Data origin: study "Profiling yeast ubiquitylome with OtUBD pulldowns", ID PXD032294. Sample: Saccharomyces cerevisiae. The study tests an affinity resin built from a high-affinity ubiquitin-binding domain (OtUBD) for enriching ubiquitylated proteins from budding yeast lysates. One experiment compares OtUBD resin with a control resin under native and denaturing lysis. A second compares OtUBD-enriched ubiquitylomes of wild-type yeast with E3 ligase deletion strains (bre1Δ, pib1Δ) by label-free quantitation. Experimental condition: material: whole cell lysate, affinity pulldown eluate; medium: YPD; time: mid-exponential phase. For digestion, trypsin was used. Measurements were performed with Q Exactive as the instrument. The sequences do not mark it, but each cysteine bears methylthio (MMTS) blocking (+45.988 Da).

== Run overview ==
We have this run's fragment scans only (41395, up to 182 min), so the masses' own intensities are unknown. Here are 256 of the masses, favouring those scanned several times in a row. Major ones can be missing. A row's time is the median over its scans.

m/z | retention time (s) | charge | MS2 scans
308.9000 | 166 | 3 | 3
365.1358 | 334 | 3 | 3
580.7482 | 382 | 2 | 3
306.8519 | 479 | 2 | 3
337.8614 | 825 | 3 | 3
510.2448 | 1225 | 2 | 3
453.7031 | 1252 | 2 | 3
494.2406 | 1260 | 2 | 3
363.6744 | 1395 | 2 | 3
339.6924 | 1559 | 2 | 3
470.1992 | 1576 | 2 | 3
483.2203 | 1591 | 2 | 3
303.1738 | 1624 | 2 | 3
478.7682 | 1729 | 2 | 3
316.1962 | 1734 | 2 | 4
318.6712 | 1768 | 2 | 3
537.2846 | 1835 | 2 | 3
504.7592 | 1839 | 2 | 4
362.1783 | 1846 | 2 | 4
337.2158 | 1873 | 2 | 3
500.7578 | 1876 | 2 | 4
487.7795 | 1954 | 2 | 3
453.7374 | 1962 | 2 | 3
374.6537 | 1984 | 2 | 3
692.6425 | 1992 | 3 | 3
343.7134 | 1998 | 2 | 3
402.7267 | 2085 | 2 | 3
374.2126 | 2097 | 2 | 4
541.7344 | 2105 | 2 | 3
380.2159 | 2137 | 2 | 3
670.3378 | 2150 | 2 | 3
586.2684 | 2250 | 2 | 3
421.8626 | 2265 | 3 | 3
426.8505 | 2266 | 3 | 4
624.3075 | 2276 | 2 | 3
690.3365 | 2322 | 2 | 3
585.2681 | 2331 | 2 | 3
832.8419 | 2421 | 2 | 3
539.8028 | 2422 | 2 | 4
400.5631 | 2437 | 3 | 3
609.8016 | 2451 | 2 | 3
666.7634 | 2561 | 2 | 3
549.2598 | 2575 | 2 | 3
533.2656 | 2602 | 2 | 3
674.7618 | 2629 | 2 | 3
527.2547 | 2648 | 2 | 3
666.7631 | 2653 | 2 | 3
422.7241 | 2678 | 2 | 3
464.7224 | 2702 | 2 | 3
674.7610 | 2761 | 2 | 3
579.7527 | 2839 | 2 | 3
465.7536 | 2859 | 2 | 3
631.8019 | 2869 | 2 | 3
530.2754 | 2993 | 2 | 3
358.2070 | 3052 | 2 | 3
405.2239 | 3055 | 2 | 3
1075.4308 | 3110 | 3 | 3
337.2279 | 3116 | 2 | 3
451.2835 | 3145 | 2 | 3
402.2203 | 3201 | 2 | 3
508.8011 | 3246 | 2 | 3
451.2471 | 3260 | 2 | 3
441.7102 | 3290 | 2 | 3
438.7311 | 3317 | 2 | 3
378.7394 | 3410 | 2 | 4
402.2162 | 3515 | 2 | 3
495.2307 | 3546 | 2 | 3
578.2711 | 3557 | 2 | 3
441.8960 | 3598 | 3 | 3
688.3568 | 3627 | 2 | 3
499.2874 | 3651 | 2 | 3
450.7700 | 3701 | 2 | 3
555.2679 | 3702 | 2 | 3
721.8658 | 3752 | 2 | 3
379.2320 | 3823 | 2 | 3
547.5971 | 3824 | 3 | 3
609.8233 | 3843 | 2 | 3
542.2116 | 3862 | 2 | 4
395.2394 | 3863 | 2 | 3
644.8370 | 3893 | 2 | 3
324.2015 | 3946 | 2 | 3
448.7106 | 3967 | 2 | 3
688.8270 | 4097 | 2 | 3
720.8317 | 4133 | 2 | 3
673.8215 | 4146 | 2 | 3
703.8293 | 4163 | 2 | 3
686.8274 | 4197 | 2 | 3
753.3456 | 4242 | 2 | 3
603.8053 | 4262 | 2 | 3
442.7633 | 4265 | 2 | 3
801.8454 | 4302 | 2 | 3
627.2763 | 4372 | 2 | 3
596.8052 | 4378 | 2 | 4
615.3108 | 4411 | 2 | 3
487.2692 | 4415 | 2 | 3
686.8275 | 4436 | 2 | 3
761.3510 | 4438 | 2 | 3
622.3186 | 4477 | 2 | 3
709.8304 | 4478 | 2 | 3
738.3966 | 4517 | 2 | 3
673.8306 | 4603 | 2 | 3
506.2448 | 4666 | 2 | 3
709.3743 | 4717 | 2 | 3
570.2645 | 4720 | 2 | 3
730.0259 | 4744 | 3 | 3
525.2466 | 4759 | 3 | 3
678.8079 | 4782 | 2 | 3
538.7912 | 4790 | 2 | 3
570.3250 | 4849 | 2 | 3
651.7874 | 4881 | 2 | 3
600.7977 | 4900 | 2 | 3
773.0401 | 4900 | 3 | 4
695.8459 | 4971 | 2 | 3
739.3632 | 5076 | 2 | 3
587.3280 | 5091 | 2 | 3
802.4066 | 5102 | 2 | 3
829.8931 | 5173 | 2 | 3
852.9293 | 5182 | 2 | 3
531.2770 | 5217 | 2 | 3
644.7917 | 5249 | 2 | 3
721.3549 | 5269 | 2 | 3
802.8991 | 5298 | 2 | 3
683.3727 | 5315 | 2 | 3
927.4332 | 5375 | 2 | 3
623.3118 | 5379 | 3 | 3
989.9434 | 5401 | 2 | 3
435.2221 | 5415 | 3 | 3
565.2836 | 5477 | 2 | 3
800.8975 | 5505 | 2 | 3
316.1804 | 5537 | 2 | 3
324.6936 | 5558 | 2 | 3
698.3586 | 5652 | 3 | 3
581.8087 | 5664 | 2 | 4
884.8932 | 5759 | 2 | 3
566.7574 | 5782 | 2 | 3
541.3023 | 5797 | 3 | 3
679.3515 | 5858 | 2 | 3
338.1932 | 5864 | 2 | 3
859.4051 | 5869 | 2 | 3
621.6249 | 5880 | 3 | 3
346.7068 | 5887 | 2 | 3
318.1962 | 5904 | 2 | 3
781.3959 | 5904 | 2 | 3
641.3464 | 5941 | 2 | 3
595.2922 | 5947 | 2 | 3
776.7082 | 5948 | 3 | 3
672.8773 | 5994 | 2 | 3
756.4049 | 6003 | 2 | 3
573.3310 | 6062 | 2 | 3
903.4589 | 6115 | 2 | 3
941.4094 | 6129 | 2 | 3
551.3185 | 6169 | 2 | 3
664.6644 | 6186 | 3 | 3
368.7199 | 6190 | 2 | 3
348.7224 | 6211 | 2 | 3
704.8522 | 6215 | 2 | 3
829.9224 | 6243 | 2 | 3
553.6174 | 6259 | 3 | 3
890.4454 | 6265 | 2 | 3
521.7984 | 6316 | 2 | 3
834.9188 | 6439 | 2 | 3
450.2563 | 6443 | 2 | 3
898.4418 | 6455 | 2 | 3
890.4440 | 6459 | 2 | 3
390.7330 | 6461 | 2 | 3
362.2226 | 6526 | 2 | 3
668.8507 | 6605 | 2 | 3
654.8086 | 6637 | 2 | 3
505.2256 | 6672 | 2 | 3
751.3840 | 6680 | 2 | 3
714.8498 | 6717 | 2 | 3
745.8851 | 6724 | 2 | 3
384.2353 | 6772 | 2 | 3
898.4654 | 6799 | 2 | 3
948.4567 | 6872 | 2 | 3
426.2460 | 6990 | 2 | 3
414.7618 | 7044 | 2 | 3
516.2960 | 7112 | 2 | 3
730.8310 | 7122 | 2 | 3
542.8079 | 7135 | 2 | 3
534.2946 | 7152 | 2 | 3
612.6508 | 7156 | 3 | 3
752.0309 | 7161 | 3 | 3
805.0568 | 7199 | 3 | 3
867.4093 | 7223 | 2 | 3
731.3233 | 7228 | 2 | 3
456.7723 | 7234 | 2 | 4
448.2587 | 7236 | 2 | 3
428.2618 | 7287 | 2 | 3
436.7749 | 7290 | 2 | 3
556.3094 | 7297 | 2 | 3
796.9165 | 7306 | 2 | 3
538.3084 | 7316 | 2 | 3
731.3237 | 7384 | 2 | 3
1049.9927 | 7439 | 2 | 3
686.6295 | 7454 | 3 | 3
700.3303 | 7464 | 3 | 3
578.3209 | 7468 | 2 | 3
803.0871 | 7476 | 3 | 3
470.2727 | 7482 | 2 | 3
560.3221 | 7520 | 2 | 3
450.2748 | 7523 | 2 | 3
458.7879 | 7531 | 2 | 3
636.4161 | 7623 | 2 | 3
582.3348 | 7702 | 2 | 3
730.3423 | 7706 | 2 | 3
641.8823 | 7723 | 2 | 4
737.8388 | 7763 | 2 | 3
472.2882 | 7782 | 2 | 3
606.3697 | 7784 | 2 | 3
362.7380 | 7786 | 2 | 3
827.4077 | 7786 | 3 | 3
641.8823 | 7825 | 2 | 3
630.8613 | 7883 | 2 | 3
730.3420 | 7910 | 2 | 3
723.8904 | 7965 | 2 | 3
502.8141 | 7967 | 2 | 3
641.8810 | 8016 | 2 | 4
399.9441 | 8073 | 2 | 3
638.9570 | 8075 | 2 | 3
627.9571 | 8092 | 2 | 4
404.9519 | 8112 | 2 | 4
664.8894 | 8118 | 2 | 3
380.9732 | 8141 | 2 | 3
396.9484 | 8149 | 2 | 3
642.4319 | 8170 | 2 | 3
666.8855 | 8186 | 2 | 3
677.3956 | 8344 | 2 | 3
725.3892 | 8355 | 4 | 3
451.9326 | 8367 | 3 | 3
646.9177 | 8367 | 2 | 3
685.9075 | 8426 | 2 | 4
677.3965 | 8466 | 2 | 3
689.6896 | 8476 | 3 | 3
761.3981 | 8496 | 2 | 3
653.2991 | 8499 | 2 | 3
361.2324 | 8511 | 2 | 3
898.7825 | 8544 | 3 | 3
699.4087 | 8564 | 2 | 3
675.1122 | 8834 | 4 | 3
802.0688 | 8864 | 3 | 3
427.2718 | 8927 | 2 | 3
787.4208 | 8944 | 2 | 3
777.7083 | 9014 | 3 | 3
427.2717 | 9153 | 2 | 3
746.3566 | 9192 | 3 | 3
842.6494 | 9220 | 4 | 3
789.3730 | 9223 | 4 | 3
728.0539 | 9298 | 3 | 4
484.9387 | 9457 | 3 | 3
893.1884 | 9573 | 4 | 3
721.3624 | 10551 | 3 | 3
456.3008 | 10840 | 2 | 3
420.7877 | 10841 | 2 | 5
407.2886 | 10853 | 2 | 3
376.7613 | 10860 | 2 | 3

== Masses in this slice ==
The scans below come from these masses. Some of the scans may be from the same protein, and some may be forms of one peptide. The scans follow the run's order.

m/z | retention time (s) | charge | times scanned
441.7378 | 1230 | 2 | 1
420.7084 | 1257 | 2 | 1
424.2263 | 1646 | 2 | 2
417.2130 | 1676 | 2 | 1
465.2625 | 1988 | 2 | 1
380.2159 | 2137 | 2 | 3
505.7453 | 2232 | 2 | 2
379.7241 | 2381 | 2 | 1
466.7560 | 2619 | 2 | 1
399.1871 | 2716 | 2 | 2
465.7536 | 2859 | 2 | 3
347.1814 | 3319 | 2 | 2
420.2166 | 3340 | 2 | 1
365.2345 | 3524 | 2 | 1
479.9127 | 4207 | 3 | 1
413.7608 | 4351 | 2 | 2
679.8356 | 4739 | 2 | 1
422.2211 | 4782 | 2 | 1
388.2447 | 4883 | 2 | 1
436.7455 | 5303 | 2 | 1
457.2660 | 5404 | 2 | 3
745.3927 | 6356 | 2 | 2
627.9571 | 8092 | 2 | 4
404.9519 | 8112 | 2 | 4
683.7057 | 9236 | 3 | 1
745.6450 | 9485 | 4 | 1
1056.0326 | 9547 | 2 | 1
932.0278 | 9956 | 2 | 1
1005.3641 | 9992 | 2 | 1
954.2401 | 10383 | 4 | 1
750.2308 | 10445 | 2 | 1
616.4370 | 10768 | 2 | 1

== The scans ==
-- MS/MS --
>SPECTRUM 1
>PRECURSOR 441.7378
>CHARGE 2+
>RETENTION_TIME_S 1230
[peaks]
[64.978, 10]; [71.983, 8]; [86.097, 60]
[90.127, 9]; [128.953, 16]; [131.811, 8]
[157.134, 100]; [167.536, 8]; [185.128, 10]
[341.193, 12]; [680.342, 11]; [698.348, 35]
Identified fragments: 86.097 imm L/I; 157.134 a2; 185.128 b2; 341.193 y3; 680.342 y6-18; 698.348 y6
Suggested sequence: AIEEVHGK
Match probability: 90%
Protein: Serine/arginine (SR)-type shuttling mRNA binding protein NPL3 (NPL3, Q01560)

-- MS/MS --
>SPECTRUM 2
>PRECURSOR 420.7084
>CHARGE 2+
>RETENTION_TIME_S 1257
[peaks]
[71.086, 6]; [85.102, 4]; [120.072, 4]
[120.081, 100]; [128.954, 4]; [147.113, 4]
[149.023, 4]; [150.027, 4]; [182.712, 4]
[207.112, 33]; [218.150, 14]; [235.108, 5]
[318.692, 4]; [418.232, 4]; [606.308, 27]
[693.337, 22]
Identified fragments: 120.081 imm F; 147.113 y1; 207.112 a2; 218.150 y2; 235.108 b2; 418.232 y4; 606.308 y6; 693.337 y7
Suggested sequence: FSSTAEAK
Match probability: 99%
Protein: Nuclear segregation protein BFR1 (BFR1, P38934)

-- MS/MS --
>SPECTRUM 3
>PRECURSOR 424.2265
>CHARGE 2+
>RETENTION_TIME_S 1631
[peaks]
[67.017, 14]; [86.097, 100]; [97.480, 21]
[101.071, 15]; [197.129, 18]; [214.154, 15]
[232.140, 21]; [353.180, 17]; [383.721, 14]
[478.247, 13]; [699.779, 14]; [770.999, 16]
Identified fragments: 86.097 imm L/I; 101.071 a1; 214.154 a2; 232.140 y2; 353.180 b3-17; 478.247 y4
Suggested sequence: QLQM[+15.9949]VGR
Match probability: 90%
Protein: Repressible acid phosphatase (PHO5, P00635)

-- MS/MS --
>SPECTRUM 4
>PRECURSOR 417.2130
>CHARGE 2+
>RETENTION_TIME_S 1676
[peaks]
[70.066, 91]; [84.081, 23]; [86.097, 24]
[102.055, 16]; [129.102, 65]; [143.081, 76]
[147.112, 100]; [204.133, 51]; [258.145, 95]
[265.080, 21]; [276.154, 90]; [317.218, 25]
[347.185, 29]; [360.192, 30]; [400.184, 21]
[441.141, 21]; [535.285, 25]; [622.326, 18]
Identified fragments: 70.066 imm P; 84.081 imm K-17; 86.097 imm L/I; 129.102 y1-18; 147.112 y1; 204.133 y2; 317.218 y3; 360.192 y7^2; 535.285 y5; 622.326 y6
Suggested sequence: NPSAM[+15.9949]LGK
Match probability: 99%
Protein: Mannose-6-phosphate isomerase (PMI40, P29952)

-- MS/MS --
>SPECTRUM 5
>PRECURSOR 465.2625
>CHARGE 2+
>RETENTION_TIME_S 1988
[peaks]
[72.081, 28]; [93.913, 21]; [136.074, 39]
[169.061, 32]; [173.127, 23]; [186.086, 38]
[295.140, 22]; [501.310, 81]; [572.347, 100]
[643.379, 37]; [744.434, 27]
Identified fragments: 72.081 imm V; 169.061 b2-17; 186.086 b2; 501.310 y5; 572.347 y6; 643.379 y7; 744.434 y8
Suggested sequence: GQTAAGVAVR
Match probability: 90%
Protein: Eukaryotic translation initiation factor 5B (FUN12, P39730)

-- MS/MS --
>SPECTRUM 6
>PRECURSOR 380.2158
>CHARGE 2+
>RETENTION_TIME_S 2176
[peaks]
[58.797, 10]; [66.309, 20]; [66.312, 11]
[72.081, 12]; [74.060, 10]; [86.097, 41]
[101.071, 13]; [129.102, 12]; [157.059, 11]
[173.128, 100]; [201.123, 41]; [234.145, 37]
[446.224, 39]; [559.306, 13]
Identified fragments: 72.081 imm V; 74.060 a1; 86.097 imm L/I; 129.102 y1-18; 173.128 a2; 201.123 b2; 234.145 y2; 446.224 y4; 559.306 y5
Suggested sequence: TVLPDSK
Match probability: 95%
Protein: Nucleolar protein 12 (NOP12, Q08208)

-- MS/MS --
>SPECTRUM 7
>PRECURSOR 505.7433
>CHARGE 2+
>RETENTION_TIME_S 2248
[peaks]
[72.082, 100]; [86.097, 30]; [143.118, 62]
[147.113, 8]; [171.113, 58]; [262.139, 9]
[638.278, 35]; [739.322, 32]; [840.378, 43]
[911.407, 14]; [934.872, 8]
Identified fragments: 72.082 imm V; 143.118 a2; 147.113 y1; 171.113 b2; 262.139 y2; 638.278 y5; 739.322 y6; 840.378 y7; 911.407 y8
Suggested sequence: VATTGEW[+3.9949]DK
Match probability: 85%
Protein: Pyruvate decarboxylase isozyme 1 (PDC1, P06169)

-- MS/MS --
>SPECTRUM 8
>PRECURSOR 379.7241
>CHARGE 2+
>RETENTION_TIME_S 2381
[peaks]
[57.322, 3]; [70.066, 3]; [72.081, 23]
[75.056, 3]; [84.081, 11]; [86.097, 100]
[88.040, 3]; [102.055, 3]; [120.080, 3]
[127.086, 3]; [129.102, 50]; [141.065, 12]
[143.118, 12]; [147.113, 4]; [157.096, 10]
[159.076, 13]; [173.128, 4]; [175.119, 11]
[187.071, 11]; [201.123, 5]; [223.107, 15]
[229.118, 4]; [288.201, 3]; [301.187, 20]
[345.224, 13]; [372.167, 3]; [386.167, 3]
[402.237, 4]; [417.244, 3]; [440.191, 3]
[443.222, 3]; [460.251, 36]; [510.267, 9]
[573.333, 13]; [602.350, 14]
Identified fragments: 70.066 imm P; 72.081 imm V; 84.081 imm K-17; 86.097 imm L/I; 129.102 a2; 147.113 y1; 157.096 b2; 173.128 internal-SI-28; 201.123 internal-SI; 301.187 y3; 402.237 y4; 602.350 y6
Suggested sequence: GVSITPGK
Match probability: 45%
Protein: Signal recognition particle subunit SRP21 (SRP21, P32342), if the peptide is right

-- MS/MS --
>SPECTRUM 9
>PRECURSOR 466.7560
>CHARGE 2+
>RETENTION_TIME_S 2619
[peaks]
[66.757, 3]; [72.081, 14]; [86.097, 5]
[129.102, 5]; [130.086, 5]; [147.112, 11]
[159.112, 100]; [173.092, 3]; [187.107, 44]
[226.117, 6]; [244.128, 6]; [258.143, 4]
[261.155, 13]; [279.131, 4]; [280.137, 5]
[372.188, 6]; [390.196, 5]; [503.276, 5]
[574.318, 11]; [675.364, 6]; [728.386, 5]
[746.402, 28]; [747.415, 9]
Identified fragments: 72.081 imm V; 86.097 imm L/I; 129.102 y1-18; 130.086 y1-17; 147.112 y1; 159.112 a2; 173.092 internal-AT; 187.107 b2; 244.128 y2-17; 258.143 b3; 261.155 y2; 372.188 y3-18; 390.196 y3; 503.276 y4; 574.318 y5; 675.364 y6; 728.386 y7-18; 746.402 y7
Suggested sequence: SVATAIENK
Match probability: 99%
Protein: ATP-dependent 6-phosphofructokinase subunit alpha (PFK1, P16861)

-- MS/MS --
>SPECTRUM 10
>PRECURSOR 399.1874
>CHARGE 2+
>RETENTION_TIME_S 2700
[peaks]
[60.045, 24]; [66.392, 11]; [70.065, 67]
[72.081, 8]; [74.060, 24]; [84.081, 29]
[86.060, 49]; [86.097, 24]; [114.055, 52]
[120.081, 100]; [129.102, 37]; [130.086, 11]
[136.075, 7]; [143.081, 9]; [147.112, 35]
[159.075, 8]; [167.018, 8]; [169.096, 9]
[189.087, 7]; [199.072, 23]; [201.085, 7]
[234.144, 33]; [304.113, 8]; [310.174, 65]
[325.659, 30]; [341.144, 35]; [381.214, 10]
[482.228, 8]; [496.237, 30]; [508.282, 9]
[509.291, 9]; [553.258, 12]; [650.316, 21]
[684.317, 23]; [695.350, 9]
Identified fragments: 60.045 imm S; 74.060 imm T; 84.081 imm K-17; 86.060 a1; 114.055 b1; 120.081 imm F; 129.102 y1-18; 130.086 y1-17; 147.112 y1; 189.087 internal-ST; 201.085 b2; 234.144 y2; 304.113 internal-STD; 381.214 y3; 496.237 y4; 684.317 y6
Suggested sequence: [+42.0106]-ASTDFSK
Match probability: 99%
Protein: Elongation factor 1-beta (EFB1, P32471)

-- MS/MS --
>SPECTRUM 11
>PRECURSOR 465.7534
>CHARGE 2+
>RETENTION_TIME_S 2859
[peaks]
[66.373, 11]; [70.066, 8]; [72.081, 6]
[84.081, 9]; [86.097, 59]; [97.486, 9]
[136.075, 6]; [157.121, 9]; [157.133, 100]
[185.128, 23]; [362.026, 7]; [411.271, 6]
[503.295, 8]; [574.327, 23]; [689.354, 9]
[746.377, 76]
Identified fragments: 86.097 imm L/I; 157.133 a2; 185.128 b2; 503.295 y4; 574.327 y5; 689.354 y6; 746.377 y7
Suggested sequence: ALGDASLQR
Match probability: 99%
Protein: Coatomer subunit beta' (SEC27, P41811)

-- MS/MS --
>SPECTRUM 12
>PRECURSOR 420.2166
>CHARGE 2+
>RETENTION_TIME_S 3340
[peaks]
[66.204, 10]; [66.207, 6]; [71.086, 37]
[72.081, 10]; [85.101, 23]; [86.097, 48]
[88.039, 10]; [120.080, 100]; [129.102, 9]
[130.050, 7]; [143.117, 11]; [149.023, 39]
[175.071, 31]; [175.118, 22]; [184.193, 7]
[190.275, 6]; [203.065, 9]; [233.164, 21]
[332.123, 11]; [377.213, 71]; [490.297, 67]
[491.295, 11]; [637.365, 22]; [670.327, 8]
Identified fragments: 86.097 imm L/I; 88.039 a1; 120.080 imm F; 175.071 a2; 175.118 y1; 203.065 b2; 332.123 b3-18; 377.213 y3; 490.297 y4; 637.365 y5
Suggested sequence: DSFITTR
Match probability: 95%
Protein: Eukaryotic initiation factor 4F subunit p150 (TIF4631, P39935)

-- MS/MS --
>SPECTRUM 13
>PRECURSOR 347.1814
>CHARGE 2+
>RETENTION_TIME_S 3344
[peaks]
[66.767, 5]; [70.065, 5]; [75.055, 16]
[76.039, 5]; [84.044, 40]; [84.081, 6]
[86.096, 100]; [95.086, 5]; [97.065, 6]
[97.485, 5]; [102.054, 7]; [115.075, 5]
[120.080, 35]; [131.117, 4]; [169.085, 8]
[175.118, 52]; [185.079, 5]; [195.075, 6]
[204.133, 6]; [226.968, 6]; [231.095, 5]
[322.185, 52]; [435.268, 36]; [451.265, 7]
Identified fragments: no assignments
Suggested sequence: unidentified

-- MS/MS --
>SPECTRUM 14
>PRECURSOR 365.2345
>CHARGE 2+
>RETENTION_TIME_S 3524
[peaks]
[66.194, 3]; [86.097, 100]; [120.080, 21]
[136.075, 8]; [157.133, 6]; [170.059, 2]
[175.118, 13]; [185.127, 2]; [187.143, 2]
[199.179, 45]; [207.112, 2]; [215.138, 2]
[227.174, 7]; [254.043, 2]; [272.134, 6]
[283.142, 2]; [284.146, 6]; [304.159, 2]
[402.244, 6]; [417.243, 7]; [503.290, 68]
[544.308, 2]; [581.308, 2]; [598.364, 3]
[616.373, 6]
Identified fragments: no assignments
Suggested sequence: none found

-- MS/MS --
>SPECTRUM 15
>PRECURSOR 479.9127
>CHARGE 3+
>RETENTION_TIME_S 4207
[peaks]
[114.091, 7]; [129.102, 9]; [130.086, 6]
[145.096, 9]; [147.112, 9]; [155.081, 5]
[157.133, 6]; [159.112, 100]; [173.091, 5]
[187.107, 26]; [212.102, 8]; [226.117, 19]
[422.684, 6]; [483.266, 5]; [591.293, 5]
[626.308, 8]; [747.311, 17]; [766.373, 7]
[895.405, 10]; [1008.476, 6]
Relative to scan 9, this peptide measures about 505.22 Da heavier. Shared peaks include that scan's b2 and y1. Moved by the same mass: that scan's y2 to 766.373 (y6 here), y3 to 895.405 (y7 here), y4 to 1008.476 (y8 here).
Identified fragments: 129.102 y1-18; 130.086 y1-17; 145.096 internal-AT-28; 147.112 y1; 155.081 internal-AT-18; 159.112 a2; 173.091 internal-AT; 187.107 b2; 626.308 y11^2; 766.373 y6; 895.405 y7; 1008.476 y8
Suggested sequence: SVATAIENKDFDK
Match probability: 90%
Protein: ATP-dependent 6-phosphofructokinase subunit alpha (PFK1, P16861)

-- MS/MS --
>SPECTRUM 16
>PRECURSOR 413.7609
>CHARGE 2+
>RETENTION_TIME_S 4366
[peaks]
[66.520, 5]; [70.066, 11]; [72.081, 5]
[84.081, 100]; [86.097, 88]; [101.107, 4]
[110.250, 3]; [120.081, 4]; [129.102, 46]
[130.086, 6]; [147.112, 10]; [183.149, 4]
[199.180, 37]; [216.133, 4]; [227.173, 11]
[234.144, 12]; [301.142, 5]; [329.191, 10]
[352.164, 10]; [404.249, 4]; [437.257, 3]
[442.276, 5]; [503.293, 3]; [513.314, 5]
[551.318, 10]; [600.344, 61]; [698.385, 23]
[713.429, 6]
Identified fragments: 70.066 imm P; 86.097 imm L/I; 199.180 a2; 227.173 b2; 329.191 y3; 442.276 y4; 513.314 y5; 600.344 y6; 713.429 y7
Suggested sequence: LLSALGPR
Match probability: 99%
Protein: Signal recognition particle subunit SRP21 (SRP21, P32342)

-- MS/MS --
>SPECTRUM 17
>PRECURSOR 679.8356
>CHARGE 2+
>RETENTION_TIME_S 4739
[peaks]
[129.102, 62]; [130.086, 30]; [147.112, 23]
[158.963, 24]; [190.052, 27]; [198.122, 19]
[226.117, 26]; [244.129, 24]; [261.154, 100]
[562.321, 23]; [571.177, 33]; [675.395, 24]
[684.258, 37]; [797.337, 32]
Identified fragments: 129.102 y1-18; 130.086 y1-17; 147.112 y1; 190.052 b1; 244.129 y2-17; 261.154 y2; 562.321 y5; 571.177 b4; 675.395 y6; 684.258 b5; 797.337 b6
Suggested sequence: [+42.0106]-M[+15.9949]DEHLISTINK
Match probability: 99%
Protein: Vacuolar protein sorting-associated protein 1 (VPS1, P21576)

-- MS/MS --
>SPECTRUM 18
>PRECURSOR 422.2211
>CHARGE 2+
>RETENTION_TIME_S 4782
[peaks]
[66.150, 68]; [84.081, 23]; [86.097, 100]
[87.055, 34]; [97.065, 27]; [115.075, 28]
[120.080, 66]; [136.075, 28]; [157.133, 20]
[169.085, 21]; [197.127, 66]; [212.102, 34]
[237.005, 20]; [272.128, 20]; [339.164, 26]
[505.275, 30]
Identified fragments: 84.081 imm K-17; 86.097 imm L/I; 87.055 imm N; 120.080 imm F; 197.127 a2; 212.102 internal-NP; 339.164 b3; 505.275 y4
Suggested sequence: [-17.0265]-QLNPNFK
Match probability: 60%
Protein: Asparagine--tRNA ligase, cytoplasmic (DED81, P38707), if the peptide is right

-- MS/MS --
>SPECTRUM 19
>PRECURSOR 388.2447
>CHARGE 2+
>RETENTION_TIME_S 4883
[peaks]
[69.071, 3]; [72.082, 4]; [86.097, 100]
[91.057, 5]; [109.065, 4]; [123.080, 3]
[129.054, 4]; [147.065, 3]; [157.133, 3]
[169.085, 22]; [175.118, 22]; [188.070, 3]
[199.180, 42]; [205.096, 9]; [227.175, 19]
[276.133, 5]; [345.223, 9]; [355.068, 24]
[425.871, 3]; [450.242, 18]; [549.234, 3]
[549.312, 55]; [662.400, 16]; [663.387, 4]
Identified fragments: no assignments
Suggested sequence: no confident match

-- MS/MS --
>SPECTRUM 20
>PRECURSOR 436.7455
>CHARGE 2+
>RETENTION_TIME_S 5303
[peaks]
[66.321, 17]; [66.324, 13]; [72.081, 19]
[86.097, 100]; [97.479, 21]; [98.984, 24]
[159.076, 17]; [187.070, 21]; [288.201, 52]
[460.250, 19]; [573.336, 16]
Identified fragments: 86.097 imm L/I; 159.076 a2; 187.070 b2; 288.201 y2; 460.250 y4; 573.336 y5
Suggested sequence: DALLGDIR
Match probability: 99%
Protein: Verprolin (VRP1, P37370)

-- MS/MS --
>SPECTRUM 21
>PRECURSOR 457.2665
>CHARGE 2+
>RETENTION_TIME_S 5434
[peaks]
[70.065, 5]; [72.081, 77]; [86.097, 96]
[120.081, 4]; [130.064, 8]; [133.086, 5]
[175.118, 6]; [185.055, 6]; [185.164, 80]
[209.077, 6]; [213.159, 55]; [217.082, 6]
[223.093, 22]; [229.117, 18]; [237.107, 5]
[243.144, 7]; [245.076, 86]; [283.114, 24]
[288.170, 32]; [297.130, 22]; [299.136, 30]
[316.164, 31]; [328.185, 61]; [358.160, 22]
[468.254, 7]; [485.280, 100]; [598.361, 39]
Identified fragments: no assignments
Suggested sequence: unidentified

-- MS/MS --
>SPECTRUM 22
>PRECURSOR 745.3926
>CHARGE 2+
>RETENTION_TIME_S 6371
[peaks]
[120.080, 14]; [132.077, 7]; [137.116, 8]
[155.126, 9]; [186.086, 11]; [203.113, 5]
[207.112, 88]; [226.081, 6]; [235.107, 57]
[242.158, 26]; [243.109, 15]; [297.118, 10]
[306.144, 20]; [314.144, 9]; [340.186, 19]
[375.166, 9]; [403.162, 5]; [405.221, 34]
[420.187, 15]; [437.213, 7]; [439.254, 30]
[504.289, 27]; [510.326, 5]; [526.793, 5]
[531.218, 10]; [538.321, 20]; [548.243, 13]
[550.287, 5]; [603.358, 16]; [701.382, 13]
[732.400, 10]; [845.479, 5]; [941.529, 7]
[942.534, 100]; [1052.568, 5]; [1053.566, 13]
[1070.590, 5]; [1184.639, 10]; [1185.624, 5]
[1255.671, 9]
Identified fragments: 340.186 internal-EPL; 439.254 internal-VEPL; 504.289 b4; 526.793 b9-18^2; 603.358 b5; 732.400 b6; 942.534 b8; 1053.566 b9-17; 1070.590 b9; 1185.624 b10
Suggested sequence: YLARVEPLQDER via the M+1 peak
Match probability: 90%
Protein: Putative mitochondrial carnitine O-acetyltransferase (YAT1, P80235)

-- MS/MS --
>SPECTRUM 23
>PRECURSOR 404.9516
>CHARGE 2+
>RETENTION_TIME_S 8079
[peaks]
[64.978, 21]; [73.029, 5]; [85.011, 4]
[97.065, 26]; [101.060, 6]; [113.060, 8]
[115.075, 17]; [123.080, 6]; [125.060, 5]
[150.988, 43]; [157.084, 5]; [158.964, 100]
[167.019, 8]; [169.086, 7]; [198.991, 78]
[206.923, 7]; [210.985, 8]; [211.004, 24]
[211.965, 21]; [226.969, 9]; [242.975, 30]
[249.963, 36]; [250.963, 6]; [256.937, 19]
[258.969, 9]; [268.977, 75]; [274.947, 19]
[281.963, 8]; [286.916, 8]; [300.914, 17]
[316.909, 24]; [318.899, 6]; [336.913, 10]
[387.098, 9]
Identified fragments: no assignments
Suggested sequence: unassigned

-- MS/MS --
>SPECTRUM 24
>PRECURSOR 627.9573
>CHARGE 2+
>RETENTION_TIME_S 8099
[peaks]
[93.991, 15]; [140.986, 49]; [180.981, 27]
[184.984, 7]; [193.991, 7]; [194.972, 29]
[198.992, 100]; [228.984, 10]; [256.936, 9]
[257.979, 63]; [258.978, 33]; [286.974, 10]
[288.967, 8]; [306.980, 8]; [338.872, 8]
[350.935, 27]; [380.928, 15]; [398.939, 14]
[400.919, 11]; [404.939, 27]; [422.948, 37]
Identified fragments: no assignments
Suggested sequence: unidentified

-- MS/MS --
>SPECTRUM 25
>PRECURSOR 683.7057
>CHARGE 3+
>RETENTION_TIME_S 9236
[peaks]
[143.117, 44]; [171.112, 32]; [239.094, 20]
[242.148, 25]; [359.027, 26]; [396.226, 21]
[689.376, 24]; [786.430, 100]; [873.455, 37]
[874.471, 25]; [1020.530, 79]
Identified fragments: 143.117 a2; 171.112 b2; 242.148 b3; 396.226 b5-18; 689.376 y7; 786.430 y8; 873.455 y9; 1020.530 y10
Suggested sequence: AVAATIGANFIFSPASGIVDK
Match probability: 90%
Protein: 26S proteasome subunit RPT4 (RPT4, P53549)

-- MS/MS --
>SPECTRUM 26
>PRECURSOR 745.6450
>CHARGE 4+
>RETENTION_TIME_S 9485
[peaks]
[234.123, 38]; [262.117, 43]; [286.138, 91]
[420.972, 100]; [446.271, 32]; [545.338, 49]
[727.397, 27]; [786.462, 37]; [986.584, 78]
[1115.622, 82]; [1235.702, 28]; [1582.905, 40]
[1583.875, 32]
Identified fragments: 286.138 b3; 446.271 y4; 545.338 y5; 1235.702 y11; 1582.905 y14
Suggested sequence: GEVVYNAEADVHLPHLTVFETLVTVAR
Match probability: 60%
Protein: Pleiotropic ABC efflux transporter of multiple drugs (PDR5, P33302), if the peptide is right

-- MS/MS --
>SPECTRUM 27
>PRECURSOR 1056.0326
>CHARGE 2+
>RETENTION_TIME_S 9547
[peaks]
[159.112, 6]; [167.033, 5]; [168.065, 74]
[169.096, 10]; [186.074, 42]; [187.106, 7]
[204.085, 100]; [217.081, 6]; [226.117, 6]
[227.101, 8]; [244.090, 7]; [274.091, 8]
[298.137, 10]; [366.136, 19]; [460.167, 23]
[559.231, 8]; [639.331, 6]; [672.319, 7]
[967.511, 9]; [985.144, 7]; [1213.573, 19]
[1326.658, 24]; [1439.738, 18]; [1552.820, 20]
Identified fragments: 217.081 b2; 460.167 b4; 559.231 b5; 639.331 y5; 672.319 b6; 967.511 y8; 1213.573 y10; 1326.658 y11; 1439.738 y12; 1552.820 y13
Suggested sequence: TDQDVLIIMDTNIYSELK
Match probability: 90%
Protein: Isoleucine--tRNA ligase, cytoplasmic (ILS1, P09436)

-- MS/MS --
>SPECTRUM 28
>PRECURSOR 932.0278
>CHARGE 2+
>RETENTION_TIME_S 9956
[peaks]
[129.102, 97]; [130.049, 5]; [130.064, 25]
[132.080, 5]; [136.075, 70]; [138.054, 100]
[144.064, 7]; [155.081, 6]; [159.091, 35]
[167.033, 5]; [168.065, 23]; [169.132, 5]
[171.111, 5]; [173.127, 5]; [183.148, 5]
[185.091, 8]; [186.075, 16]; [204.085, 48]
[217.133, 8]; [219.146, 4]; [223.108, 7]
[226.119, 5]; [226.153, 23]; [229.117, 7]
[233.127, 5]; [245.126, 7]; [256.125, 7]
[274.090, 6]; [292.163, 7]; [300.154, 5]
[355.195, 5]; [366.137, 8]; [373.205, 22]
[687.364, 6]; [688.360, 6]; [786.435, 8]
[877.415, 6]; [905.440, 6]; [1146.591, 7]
Identified fragments: no assignments
Suggested sequence: no reliable match

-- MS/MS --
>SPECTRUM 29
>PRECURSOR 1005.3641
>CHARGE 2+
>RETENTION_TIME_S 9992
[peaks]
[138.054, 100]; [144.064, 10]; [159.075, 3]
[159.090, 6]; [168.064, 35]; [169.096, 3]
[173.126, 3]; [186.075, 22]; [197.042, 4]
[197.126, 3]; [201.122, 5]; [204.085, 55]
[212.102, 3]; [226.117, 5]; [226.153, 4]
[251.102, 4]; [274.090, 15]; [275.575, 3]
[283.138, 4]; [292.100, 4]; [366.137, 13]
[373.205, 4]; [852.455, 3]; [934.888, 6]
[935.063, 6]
Identified fragments: no assignments
Suggested sequence: none found

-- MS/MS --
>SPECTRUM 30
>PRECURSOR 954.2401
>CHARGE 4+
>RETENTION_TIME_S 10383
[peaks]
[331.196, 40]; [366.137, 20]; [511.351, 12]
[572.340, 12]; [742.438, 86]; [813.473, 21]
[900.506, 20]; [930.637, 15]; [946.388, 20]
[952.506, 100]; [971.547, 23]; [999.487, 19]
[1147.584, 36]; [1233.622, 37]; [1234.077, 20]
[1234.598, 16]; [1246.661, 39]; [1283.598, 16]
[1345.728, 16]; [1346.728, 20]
Identified fragments: no assignments
Suggested sequence: no peptide assigned

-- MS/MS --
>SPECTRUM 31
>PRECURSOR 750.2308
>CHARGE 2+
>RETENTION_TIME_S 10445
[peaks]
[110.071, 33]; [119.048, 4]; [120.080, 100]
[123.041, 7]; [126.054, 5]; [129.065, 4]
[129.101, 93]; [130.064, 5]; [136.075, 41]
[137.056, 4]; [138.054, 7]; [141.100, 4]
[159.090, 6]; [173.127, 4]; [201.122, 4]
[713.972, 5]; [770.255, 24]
Identified fragments: no assignments
Suggested sequence: no peptide assigned

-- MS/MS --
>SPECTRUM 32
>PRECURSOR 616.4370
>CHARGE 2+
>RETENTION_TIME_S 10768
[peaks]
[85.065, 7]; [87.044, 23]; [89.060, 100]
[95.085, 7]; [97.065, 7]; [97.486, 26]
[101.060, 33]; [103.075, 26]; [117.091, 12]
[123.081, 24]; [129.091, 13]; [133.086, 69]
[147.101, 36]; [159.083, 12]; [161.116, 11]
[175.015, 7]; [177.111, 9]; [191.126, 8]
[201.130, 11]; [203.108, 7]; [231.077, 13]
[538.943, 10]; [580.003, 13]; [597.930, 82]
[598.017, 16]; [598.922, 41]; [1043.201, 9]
Identified fragments: no assignments
Suggested sequence: no confident match

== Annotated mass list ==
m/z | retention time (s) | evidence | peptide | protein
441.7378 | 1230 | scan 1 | AIEEVHGK | NPL3
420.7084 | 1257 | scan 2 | FSSTAEAK | BFR1
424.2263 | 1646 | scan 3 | QLQM[+15.9949]VGR | PHO5
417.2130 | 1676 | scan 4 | NPSAM[+15.9949]LGK | PMI40
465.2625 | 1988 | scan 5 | GQTAAGVAVR | FUN12
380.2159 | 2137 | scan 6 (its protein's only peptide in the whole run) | TVLPDSK | NOP12 (rests on one peptide)
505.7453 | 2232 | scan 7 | VATTGEW[+3.9949]DK | PDC1
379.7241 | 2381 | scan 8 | GVSITPGK (only a guess) | SRP21, if the peptide is right
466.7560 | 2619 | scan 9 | SVATAIENK | PFK1
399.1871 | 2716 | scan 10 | [+42.0106]-ASTDFSK | EFB1
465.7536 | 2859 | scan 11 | ALGDASLQR | SEC27
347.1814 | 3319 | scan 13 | no label | -
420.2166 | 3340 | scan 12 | DSFITTR | TIF4631
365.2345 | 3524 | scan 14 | no label | -
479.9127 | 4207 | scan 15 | SVATAIENKDFDK | PFK1
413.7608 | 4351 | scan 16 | LLSALGPR | SRP21
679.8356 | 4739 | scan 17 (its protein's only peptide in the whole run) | [+42.0106]-M[+15.9949]DEHLISTINK | VPS1 (rests on one peptide)
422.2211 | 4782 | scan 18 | [-17.0265]-QLNPNFK (uncertain) | DED81, if the peptide is right
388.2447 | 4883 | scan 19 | no label | -
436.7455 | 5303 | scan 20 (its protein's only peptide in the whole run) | DALLGDIR | VRP1 (rests on one peptide)
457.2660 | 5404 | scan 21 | no label | -
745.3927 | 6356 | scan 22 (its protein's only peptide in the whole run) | YLARVEPLQDER via the M+1 peak | YAT1 (rests on one peptide)
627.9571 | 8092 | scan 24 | no label | -
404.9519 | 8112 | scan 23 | no label | -
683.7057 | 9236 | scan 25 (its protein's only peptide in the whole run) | AVAATIGANFIFSPASGIVDK | RPT4 (rests on one peptide)
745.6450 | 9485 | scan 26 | GEVVYNAEADVHLPHLTVFETLVTVAR (uncertain) | PDR5, if the peptide is right
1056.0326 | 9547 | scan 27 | TDQDVLIIMDTNIYSELK | ILS1
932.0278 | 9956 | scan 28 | no label | -
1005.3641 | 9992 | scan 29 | no label | -
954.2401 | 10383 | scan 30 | no label | -
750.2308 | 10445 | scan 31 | no label | -
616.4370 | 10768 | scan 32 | no label | -

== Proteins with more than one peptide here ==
- Scans 9 and 15: 2 peptides of ATP-dependent 6-phosphofructokinase subunit alpha (PFK1, P16861). These scans cover residues 547-559 of its 987 residues.